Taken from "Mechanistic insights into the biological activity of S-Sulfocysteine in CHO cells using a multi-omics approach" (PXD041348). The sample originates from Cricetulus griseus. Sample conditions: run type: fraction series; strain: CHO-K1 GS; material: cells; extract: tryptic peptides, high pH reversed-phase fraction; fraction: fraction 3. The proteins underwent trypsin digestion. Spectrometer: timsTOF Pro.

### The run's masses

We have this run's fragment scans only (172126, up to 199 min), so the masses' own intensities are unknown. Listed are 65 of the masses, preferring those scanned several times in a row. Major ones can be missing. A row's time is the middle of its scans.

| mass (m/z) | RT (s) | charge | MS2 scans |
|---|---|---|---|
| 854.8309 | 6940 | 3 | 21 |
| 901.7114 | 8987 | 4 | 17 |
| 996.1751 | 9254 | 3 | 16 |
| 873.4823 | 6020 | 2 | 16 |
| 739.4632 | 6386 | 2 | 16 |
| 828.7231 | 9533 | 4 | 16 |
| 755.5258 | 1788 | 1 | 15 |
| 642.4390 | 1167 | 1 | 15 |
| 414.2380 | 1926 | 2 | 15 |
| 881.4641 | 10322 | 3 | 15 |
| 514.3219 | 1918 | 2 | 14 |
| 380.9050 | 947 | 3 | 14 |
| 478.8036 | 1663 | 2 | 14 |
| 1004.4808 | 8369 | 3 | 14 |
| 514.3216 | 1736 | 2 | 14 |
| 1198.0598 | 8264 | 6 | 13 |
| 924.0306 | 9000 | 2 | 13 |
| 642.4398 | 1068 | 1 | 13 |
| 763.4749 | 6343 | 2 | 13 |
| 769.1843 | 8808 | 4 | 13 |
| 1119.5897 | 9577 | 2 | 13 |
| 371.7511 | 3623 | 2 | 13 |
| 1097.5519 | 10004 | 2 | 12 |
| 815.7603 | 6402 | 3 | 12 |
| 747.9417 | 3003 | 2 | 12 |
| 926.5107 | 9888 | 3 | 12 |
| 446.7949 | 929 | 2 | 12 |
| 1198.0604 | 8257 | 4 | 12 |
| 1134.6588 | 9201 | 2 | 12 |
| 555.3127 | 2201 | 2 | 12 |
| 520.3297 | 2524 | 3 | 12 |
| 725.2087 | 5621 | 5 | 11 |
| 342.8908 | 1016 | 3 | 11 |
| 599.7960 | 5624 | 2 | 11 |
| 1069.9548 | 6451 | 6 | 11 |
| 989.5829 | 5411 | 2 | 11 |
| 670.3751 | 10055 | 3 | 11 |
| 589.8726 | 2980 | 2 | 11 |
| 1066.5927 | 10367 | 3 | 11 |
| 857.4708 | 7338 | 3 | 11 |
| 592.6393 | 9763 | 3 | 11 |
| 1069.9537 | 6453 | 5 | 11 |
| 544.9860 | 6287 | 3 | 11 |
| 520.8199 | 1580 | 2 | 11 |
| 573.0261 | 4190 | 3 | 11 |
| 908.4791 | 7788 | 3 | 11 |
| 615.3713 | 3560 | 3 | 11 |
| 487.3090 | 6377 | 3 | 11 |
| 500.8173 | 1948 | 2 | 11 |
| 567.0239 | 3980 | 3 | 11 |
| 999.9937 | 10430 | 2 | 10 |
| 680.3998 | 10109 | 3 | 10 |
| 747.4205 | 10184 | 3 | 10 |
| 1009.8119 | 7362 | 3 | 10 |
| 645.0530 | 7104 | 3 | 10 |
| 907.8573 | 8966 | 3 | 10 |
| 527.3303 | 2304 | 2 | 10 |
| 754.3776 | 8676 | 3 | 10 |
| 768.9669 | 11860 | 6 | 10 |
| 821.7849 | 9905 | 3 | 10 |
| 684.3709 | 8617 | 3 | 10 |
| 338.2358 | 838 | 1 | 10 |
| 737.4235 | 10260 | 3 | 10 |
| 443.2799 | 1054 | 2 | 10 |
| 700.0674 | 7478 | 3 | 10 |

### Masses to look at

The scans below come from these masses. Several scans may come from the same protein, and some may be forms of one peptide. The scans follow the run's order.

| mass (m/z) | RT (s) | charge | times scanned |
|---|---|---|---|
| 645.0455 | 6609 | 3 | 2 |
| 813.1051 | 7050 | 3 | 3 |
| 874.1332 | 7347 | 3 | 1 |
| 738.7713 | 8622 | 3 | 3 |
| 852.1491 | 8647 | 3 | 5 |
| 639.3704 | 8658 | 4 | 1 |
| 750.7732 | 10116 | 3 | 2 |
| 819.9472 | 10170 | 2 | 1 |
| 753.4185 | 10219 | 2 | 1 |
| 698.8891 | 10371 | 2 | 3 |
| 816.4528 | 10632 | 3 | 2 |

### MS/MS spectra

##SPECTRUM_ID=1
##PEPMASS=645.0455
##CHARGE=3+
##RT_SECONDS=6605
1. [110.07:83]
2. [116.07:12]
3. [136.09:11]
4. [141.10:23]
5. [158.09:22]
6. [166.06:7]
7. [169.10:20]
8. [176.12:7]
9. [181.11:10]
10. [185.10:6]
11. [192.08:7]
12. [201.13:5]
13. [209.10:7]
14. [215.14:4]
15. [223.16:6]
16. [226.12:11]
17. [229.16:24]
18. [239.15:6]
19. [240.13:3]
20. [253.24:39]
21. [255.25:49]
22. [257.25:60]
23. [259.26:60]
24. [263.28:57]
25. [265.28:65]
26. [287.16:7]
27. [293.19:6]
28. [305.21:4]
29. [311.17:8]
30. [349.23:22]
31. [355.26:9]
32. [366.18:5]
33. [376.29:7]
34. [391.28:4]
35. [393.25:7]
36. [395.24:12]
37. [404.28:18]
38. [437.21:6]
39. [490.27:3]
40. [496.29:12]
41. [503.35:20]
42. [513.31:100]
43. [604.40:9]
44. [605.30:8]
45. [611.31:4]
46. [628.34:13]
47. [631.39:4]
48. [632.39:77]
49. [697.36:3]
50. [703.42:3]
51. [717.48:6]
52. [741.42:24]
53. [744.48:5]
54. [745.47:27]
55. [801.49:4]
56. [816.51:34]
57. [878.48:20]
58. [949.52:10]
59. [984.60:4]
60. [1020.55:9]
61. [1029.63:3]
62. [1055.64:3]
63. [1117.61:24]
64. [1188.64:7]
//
Peak assignments:
m/z 513.31: y4
m/z 628.34: y5
m/z 741.42: y6
m/z 878.48: y7
m/z 949.52: y8
m/z 1020.55: y9
m/z 1117.61: y10
m/z 1188.64: y11
m/z 404.28: b1
m/z 503.35: b2
m/z 632.39: b3
m/z 745.47: b4
m/z 816.51: b5
m/z 984.60: b7
m/z 1055.64: b8
m/z 158.09: y1-NH3
m/z 496.29: y4-NH3
m/z 611.31: y5-NH3
m/z 376.29: a1
m/z 604.40: a3
m/z 717.48: a4
m/z 141.10: int AP-CO
m/z 169.10: int AP
m/z 226.12: int PQ
m/z 240.13: int APA
m/z 366.18: int HLD
m/z 437.21: int AHLD
m/z 605.30: int PAAHLD
m/z 110.07: Imm-H
m/z 305.21: cleaved tag
Plausible peptides: {"[TMTpro]-VVEIAPAAHLDPQLR": 0.99}
Source protein: Pyruvate carboxylase (Pc, A0A8C2LM04)

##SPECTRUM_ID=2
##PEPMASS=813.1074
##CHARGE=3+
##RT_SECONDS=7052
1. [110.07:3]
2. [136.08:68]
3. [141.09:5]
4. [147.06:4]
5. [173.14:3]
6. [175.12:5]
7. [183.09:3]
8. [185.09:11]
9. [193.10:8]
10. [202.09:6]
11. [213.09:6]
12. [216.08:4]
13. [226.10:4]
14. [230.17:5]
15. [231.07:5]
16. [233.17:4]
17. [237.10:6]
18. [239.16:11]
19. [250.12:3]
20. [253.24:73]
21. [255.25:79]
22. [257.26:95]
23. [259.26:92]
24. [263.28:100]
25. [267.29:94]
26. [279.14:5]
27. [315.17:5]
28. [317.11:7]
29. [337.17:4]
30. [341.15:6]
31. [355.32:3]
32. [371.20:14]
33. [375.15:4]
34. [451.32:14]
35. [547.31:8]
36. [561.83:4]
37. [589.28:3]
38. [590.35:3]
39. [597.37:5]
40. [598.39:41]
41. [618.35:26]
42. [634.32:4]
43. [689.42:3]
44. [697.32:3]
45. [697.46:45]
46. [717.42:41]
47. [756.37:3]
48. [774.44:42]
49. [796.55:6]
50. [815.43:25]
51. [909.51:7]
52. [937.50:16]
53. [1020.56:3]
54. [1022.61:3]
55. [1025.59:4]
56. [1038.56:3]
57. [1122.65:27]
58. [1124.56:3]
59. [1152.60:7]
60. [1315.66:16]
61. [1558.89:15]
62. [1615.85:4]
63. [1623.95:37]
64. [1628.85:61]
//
Peak assignments:
m/z 451.32: y1
m/z 598.39: y2
m/z 697.46: y3
m/z 1025.59: y6
m/z 1122.65: y7
m/z 561.83: y7²⁺
m/z 547.31: b3
m/z 618.35: b4
m/z 717.42: b5
m/z 774.44: b6
m/z 937.50: b7
m/z 1038.56: b8
m/z 1152.60: b9
m/z 1315.66: b10
m/z 590.35: a4
m/z 689.42: a5
m/z 909.51: a7
m/z 136.08: Imm-Y
Plausible peptides: {"[TMTpro]-GANAVGYTNYPDNVVFK[TMTpro]": 0.99}
Source protein: Pyruvate carboxylase (Pc, A0A8C2LM04)

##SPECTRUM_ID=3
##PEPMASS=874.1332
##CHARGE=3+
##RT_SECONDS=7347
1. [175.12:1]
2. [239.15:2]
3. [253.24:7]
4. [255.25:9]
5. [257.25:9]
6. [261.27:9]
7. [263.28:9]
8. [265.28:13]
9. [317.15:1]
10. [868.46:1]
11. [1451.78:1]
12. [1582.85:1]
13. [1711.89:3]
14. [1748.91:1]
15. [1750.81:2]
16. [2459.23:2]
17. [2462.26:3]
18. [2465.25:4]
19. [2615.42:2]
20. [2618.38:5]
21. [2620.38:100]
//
Peak assignments:
m/z 175.12: y1
m/z 1582.85: y13
m/z 1711.89: y14
m/z 1451.78: y12-NH3
m/z 1748.91: b12-H2O
m/z 868.46: precursor-NH3³⁺
m/z 2620.38: precursor
Plausible peptides: {"[TMTpro]-TQFIDENPELFQLRPAQNR": 0.60}
Source protein: Pyruvate carboxylase (Pc, A0A8C2LM04), if the peptide is right

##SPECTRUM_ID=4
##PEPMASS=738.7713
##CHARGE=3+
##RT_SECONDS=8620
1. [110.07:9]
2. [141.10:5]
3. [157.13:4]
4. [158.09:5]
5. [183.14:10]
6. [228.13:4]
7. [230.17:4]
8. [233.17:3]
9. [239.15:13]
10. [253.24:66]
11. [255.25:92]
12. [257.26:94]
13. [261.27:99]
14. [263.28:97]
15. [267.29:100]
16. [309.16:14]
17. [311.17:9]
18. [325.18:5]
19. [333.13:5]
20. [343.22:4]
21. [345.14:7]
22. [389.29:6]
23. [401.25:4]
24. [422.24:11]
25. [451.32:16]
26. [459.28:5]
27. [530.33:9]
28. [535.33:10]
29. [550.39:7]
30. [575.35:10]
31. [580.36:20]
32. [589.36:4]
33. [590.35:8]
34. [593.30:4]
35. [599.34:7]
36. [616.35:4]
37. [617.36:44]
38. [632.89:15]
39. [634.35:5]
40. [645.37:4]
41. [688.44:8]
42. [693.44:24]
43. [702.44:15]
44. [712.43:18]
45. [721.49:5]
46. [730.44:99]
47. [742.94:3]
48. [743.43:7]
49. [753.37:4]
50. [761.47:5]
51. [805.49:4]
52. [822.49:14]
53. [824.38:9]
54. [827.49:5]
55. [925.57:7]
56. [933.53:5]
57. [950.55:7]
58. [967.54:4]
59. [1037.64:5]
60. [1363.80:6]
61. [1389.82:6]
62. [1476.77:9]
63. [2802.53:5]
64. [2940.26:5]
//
Peak assignments:
m/z 451.32: y1
m/z 580.36: y2
m/z 693.44: y3
m/z 822.49: y4
m/z 950.55: y5
m/z 742.94: y10²⁺
m/z 459.28: b2
m/z 530.33: b3
m/z 617.36: b4
m/z 730.44: b5
m/z 827.49: b6
m/z 1037.64: b8
m/z 933.53: y5-NH3
m/z 599.34: b4-H2O
m/z 712.43: b5-H2O
m/z 589.36: a4
m/z 702.44: a5
m/z 325.18: int PLN
m/z 422.24: int PPLN
m/z 535.33: int PPLNL
Plausible peptides: {"[TMTpro]-PGASLPPLNLQELEK[TMTpro]": 0.99}
Source protein: Pyruvate carboxylase (Pc, A0A8C2LM04)

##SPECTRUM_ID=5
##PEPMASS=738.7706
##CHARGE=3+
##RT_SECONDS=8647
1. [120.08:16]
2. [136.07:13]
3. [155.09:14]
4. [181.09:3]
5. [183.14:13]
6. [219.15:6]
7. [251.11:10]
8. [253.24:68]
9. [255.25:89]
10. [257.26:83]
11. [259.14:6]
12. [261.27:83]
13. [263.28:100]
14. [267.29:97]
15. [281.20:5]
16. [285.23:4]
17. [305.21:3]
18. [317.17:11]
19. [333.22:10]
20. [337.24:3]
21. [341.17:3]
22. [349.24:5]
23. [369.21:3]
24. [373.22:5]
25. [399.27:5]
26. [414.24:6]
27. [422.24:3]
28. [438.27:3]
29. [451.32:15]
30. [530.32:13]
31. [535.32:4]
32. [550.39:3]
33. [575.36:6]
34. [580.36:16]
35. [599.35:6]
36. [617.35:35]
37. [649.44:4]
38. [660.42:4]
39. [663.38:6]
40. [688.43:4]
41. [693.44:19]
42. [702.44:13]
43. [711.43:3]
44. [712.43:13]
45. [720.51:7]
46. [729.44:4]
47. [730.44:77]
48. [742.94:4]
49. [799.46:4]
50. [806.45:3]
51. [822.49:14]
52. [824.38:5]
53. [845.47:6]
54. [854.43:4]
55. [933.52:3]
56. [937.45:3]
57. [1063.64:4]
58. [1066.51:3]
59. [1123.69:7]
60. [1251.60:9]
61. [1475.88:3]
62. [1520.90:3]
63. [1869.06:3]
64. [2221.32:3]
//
Same precursor as scan 4 and at about the same time. Shared peaks include scan 4's b3, b4, b5, y1, y2, y3, y4 and y10²⁺.
Peak assignments:
m/z 451.32: y1
m/z 580.36: y2
m/z 693.44: y3
m/z 822.49: y4
m/z 1063.64: y6
m/z 742.94: y10²⁺
m/z 530.32: b3
m/z 617.35: b4
m/z 730.44: b5
m/z 933.52: y5-NH3
m/z 599.35: b4-H2O
m/z 712.43: b5-H2O
m/z 702.44: a5
m/z 369.21: int ASLP
m/z 422.24: int PPLN
m/z 438.27: int PLNL
m/z 535.32: int PPLNL
m/z 663.38: int PPLNLQ
m/z 305.21: cleaved tag
Plausible peptides: {"[TMTpro]-PGASLPPLNLQELEK[TMTpro]": 0.99}
Source protein: Pyruvate carboxylase (Pc, A0A8C2LM04)

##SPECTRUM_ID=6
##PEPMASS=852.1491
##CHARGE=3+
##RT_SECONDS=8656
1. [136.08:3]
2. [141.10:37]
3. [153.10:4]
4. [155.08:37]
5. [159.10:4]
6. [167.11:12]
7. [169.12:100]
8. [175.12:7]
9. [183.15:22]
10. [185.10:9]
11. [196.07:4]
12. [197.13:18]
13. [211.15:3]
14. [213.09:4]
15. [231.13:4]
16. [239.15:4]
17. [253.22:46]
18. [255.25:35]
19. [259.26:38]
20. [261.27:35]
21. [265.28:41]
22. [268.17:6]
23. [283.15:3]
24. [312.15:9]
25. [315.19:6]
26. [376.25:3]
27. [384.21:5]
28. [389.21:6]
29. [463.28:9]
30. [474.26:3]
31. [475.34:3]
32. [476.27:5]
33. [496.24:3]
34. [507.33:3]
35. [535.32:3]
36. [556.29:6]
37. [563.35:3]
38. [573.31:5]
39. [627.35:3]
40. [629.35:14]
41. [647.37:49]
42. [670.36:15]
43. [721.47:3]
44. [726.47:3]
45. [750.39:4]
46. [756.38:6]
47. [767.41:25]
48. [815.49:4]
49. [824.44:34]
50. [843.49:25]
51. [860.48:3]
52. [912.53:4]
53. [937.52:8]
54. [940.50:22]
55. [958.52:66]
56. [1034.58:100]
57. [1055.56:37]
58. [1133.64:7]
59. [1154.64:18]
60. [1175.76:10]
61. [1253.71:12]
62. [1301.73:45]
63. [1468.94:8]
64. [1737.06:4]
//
Peak assignments:
m/z 175.12: y1
m/z 476.27: y4
m/z 573.31: y5
m/z 670.36: y6
m/z 767.41: y7
m/z 384.21: y7²⁺
m/z 824.44: y8
m/z 937.52: y9
m/z 1034.58: y10
m/z 1133.64: y11
m/z 1301.73: y13
m/z 376.25: b1
m/z 463.28: b2
m/z 647.37: b4
m/z 843.49: b6
m/z 958.52: b7
m/z 1055.56: b8
m/z 1154.64: b9
m/z 1253.71: b10
m/z 556.29: y5-NH3
m/z 750.39: y7-NH3
m/z 629.35: b4-H2O
m/z 940.50: b7-H2O
m/z 815.49: a6
m/z 197.13: int PV
m/z 211.15: int PI
m/z 268.17: int VPA
m/z 312.15: int PVD
m/z 389.21: int PPPP
m/z 496.24: int PSPVD
m/z 535.32: int PAVPIG
m/z 563.35: int PVVPAV
Plausible peptides: {"[TMTpro]-ASPSPVDPVVPAVPIGPPPPGFR": 0.99}
Source protein: Pyruvate carboxylase (Pc, A0A8C2LM04)

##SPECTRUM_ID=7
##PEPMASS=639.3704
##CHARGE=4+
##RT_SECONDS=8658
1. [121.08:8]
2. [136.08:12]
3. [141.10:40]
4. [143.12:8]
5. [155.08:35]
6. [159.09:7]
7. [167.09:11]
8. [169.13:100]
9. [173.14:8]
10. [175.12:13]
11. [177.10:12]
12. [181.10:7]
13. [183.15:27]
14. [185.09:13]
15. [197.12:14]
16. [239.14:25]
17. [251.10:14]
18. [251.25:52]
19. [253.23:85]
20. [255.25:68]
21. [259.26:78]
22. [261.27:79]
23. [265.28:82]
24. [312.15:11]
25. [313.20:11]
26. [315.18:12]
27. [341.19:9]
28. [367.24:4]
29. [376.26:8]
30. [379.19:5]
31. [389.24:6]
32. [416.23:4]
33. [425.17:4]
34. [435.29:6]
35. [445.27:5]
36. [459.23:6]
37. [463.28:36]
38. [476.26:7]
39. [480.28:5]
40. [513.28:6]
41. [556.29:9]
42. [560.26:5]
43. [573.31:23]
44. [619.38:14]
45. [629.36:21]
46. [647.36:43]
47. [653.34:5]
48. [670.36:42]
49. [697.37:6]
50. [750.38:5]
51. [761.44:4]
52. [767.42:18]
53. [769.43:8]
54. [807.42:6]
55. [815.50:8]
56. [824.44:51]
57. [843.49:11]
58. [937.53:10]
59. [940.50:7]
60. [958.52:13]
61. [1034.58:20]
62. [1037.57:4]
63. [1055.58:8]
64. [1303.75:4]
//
The same neutral mass as scan 6, in a different charge state and at about the same time. Recurring here: that scan's y1, y4, y5, y6, y7, y8, y9 and y10.
Peak assignments:
m/z 175.12: y1
m/z 476.26: y4
m/z 573.31: y5
m/z 670.36: y6
m/z 767.42: y7
m/z 824.44: y8
m/z 937.53: y9
m/z 1034.58: y10
m/z 376.26: b1
m/z 463.28: b2
m/z 647.36: b4
m/z 843.49: b6
m/z 958.52: b7
m/z 1055.58: b8
m/z 459.23: y4-NH3
m/z 556.29: y5-NH3
m/z 653.34: y6-NH3
m/z 750.38: y7-NH3
m/z 807.42: y8-NH3
m/z 445.27: b2-H2O
m/z 629.36: b4-H2O
m/z 940.50: b7-H2O
m/z 1037.57: b8-H2O
m/z 435.29: a2
m/z 619.38: a4
m/z 312.15: int PVD
Plausible peptides: {"[TMTpro]-ASPSPVDPVVPAVPIGPPPPGFR": 0.90}
Source protein: Pyruvate carboxylase (Pc, A0A8C2LM04)

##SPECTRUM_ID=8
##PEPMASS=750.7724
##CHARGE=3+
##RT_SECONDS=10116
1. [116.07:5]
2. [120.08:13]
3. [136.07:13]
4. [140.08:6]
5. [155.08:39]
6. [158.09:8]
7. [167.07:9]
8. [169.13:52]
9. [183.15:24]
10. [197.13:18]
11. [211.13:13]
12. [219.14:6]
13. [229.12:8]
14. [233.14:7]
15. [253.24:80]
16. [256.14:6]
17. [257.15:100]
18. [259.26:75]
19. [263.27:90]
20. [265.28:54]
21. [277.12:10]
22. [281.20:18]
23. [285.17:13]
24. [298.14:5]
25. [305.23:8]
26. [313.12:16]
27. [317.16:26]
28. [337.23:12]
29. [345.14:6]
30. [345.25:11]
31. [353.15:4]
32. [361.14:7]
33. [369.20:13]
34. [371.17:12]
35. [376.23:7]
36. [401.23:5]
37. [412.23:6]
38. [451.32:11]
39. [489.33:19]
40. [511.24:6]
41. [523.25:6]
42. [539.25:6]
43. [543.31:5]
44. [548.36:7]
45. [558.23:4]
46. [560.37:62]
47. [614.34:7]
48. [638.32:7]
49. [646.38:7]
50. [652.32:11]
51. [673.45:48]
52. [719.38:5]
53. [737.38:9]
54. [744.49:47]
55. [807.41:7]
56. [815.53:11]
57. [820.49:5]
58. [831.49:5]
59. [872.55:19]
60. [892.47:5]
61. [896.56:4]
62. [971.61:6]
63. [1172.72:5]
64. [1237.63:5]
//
Peak assignments:
m/z 543.31: y5
m/z 614.34: y6
m/z 489.33: b2
m/z 560.37: b3
m/z 673.45: b4
m/z 744.49: b5
m/z 815.53: b6
m/z 872.55: b7
m/z 971.61: b8
Plausible peptides: {"[TMTpro]-AIAIAAGVPVVPGTDAPINSL": 0.99}
Source protein: Pyruvate carboxylase (Pc, A0A8C2LM04)

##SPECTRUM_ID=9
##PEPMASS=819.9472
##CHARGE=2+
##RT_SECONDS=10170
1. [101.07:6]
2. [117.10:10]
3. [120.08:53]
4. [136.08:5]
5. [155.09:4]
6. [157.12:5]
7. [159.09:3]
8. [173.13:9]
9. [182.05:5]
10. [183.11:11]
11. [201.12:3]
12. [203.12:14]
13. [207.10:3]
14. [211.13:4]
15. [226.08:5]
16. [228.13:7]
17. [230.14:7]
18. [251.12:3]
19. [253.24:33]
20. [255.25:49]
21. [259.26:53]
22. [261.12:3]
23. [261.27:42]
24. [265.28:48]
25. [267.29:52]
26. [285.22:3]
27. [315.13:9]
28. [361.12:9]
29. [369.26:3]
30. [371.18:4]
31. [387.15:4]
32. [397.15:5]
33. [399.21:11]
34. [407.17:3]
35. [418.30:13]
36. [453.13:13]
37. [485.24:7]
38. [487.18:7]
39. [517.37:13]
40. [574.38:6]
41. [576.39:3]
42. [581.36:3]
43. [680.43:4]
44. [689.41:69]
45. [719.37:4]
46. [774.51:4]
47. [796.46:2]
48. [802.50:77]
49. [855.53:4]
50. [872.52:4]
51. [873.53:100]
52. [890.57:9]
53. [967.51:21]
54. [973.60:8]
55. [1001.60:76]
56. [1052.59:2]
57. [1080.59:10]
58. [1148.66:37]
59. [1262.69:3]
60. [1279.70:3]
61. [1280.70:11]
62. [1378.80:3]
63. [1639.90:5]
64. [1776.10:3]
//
Peak assignments:
m/z 261.12: y2
m/z 418.30: b1
m/z 517.37: b2
m/z 689.41: b4
m/z 802.50: b5
m/z 873.53: b6
m/z 1001.60: b7
m/z 1148.66: b8
m/z 1279.70: b9
m/z 855.53: b6-H2O
m/z 774.51: a5
m/z 973.60: a7
m/z 228.13: int VQ
m/z 101.07: Imm-Q
m/z 120.08: Imm-F
Plausible peptides: {"[TMTpro]-IVGDLAQFMVQN": 0.99}
Source protein: Pyruvate carboxylase (Pc, A0A8C2LM04)

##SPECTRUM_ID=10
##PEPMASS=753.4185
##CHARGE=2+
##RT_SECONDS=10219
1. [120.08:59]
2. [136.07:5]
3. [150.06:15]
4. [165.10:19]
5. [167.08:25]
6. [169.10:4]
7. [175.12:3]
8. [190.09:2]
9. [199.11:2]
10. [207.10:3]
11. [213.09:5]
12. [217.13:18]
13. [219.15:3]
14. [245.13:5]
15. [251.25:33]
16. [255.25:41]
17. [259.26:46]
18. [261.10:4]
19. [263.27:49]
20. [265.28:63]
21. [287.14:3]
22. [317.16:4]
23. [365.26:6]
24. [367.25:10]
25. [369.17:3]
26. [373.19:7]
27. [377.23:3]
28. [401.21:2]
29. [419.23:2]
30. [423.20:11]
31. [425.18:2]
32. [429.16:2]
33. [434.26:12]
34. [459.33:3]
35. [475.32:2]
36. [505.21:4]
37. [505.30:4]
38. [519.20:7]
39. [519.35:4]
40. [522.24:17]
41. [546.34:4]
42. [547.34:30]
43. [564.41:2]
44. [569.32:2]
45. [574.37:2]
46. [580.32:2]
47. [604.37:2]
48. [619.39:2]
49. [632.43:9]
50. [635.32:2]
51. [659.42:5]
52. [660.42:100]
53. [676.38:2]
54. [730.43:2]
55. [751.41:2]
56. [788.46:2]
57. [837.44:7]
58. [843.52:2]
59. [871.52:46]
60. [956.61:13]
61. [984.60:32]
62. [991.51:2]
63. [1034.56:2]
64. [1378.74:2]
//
Peak assignments:
m/z 150.06: y1
m/z 425.18: y3
m/z 522.24: y4
m/z 635.32: y5
m/z 434.26: b1
m/z 547.34: b2
m/z 660.42: b3
m/z 871.52: b5
m/z 984.60: b6
m/z 505.21: y4-NH3
m/z 519.35: a2
m/z 632.43: a3
m/z 843.52: a5
m/z 956.61: a6
m/z 217.13: int PF-CO
m/z 245.13: int PF
m/z 373.19: int PFQ
m/z 120.08: Imm-F
Plausible peptides: {"[TMTpro]-ELIPNIPFQM": 0.99}
Source protein: Pyruvate carboxylase (Pc, A0A8C2LM04)

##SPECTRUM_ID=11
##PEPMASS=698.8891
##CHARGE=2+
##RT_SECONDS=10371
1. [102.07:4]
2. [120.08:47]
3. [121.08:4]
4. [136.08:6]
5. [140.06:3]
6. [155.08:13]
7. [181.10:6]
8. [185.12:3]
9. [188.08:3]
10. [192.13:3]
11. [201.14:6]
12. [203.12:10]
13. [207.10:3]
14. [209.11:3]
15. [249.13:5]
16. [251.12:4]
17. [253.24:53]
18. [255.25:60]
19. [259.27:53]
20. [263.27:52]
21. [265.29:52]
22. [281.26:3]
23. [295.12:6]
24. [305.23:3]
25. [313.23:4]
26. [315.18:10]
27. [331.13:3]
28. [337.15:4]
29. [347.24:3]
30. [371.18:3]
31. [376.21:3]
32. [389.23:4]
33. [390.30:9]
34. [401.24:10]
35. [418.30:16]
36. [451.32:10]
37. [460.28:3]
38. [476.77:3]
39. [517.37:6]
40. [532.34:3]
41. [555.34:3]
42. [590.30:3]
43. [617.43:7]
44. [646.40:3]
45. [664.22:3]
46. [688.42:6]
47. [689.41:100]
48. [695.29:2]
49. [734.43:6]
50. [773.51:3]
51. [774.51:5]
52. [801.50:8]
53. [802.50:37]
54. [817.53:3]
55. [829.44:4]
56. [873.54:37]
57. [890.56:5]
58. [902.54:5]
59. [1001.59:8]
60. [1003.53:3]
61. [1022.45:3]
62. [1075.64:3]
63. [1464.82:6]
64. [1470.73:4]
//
Against scan 9, this peptide measures about 242.12 Da lighter. The peaks in common include that scan's b1, b2, b4, b5, b6 and b7.
Peak assignments:
m/z 249.13: y2
m/z 418.30: b1
m/z 517.37: b2
m/z 689.41: b4
m/z 802.50: b5
m/z 873.54: b6
m/z 1001.59: b7
m/z 390.30: a1
m/z 774.51: a5
m/z 120.08: Imm-F
Plausible peptides: {"[TMTpro]-IVGDLAQFMV": 0.90}
Source protein: Pyruvate carboxylase (Pc, A0A8C2LM04)

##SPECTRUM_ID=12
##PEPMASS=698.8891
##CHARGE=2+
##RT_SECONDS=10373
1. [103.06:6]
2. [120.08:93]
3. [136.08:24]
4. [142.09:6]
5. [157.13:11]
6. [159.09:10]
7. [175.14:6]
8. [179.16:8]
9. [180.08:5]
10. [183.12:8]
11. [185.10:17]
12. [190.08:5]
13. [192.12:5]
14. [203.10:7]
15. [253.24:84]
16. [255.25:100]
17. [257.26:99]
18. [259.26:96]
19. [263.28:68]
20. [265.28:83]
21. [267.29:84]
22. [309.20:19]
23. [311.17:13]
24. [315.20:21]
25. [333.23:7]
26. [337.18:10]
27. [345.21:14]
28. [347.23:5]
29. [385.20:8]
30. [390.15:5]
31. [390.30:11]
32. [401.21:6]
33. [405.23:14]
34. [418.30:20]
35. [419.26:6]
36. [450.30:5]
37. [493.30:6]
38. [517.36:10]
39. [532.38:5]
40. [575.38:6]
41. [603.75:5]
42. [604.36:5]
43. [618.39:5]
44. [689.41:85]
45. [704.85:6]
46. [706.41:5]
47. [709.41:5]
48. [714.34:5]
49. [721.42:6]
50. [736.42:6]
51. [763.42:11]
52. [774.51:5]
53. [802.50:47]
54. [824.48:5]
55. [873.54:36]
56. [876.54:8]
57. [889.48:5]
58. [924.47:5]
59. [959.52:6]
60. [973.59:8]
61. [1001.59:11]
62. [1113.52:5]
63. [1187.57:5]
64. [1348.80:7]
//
Same precursor as scan 11 and at about the same time. Shared peaks include scan 11's b1, b2, b4, b5, b6 and b7.
Peak assignments:
m/z 418.30: b1
m/z 517.36: b2
m/z 689.41: b4
m/z 802.50: b5
m/z 873.54: b6
m/z 1001.59: b7
m/z 390.30: a1
m/z 973.59: a7
m/z 120.08: Imm-F
Plausible peptides: {"[TMTpro]-IVGDLAQFMV": 0.90}
Source protein: Pyruvate carboxylase (Pc, A0A8C2LM04)

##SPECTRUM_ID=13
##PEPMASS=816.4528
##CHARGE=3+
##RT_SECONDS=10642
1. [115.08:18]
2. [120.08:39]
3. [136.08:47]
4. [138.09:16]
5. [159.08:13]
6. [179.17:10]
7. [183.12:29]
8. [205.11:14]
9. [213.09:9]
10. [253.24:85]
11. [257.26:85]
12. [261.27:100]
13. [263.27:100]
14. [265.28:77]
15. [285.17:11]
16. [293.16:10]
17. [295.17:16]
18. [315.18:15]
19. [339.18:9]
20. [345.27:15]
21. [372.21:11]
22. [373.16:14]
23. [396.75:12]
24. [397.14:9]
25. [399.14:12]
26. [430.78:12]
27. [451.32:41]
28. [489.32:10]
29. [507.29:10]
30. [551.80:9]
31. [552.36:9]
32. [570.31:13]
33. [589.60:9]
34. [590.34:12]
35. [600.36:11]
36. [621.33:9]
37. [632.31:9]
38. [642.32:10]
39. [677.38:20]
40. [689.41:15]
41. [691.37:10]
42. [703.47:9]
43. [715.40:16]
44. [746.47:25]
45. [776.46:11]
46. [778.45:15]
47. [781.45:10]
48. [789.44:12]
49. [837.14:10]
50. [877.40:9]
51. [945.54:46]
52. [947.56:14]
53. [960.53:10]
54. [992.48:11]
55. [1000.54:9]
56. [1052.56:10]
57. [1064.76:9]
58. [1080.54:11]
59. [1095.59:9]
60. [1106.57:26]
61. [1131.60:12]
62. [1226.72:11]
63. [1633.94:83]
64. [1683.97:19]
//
Peak assignments: nothing assigned
Plausible peptides: none found

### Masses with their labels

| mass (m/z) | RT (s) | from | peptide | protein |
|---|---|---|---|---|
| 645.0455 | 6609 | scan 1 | [TMTpro]-VVEIAPAAHLDPQLR | Pyruvate carboxylase (A0A8C2LM04) |
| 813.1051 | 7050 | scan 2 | [TMTpro]-GANAVGYTNYPDNVVFK[TMTpro] | Pyruvate carboxylase (A0A8C2LM04) |
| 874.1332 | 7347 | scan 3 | [TMTpro]-TQFIDENPELFQLRPAQNR (uncertain) | Pyruvate carboxylase (A0A8C2LM04), if the peptide is right |
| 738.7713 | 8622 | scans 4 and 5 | [TMTpro]-PGASLPPLNLQELEK[TMTpro] | Pyruvate carboxylase (A0A8C2LM04) |
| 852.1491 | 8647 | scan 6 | [TMTpro]-ASPSPVDPVVPAVPIGPPPPGFR | Pyruvate carboxylase (A0A8C2LM04) |
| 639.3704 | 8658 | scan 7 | [TMTpro]-ASPSPVDPVVPAVPIGPPPPGFR | Pyruvate carboxylase (A0A8C2LM04) |
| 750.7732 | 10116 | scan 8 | [TMTpro]-AIAIAAGVPVVPGTDAPINSL | Pyruvate carboxylase (A0A8C2LM04) |
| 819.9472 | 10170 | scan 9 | [TMTpro]-IVGDLAQFMVQN | Pyruvate carboxylase (A0A8C2LM04) |
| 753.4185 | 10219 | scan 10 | [TMTpro]-ELIPNIPFQM | Pyruvate carboxylase (A0A8C2LM04) |
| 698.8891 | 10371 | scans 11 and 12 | [TMTpro]-IVGDLAQFMV | Pyruvate carboxylase (A0A8C2LM04) |
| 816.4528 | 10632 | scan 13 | unknown | - |

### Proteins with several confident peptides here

- Scans 1, 2, 4, 5, 6, 7, 8, 9, 10, 11 and 12: 8 peptides of Pyruvate carboxylase (Pc, A0A8C2LM04). These scans cover residues 158-178, 275-289, 521-543, 633-642, 646-662, 914-925 and 979-993 of its 1179 residues. Scan 3 may belong here too.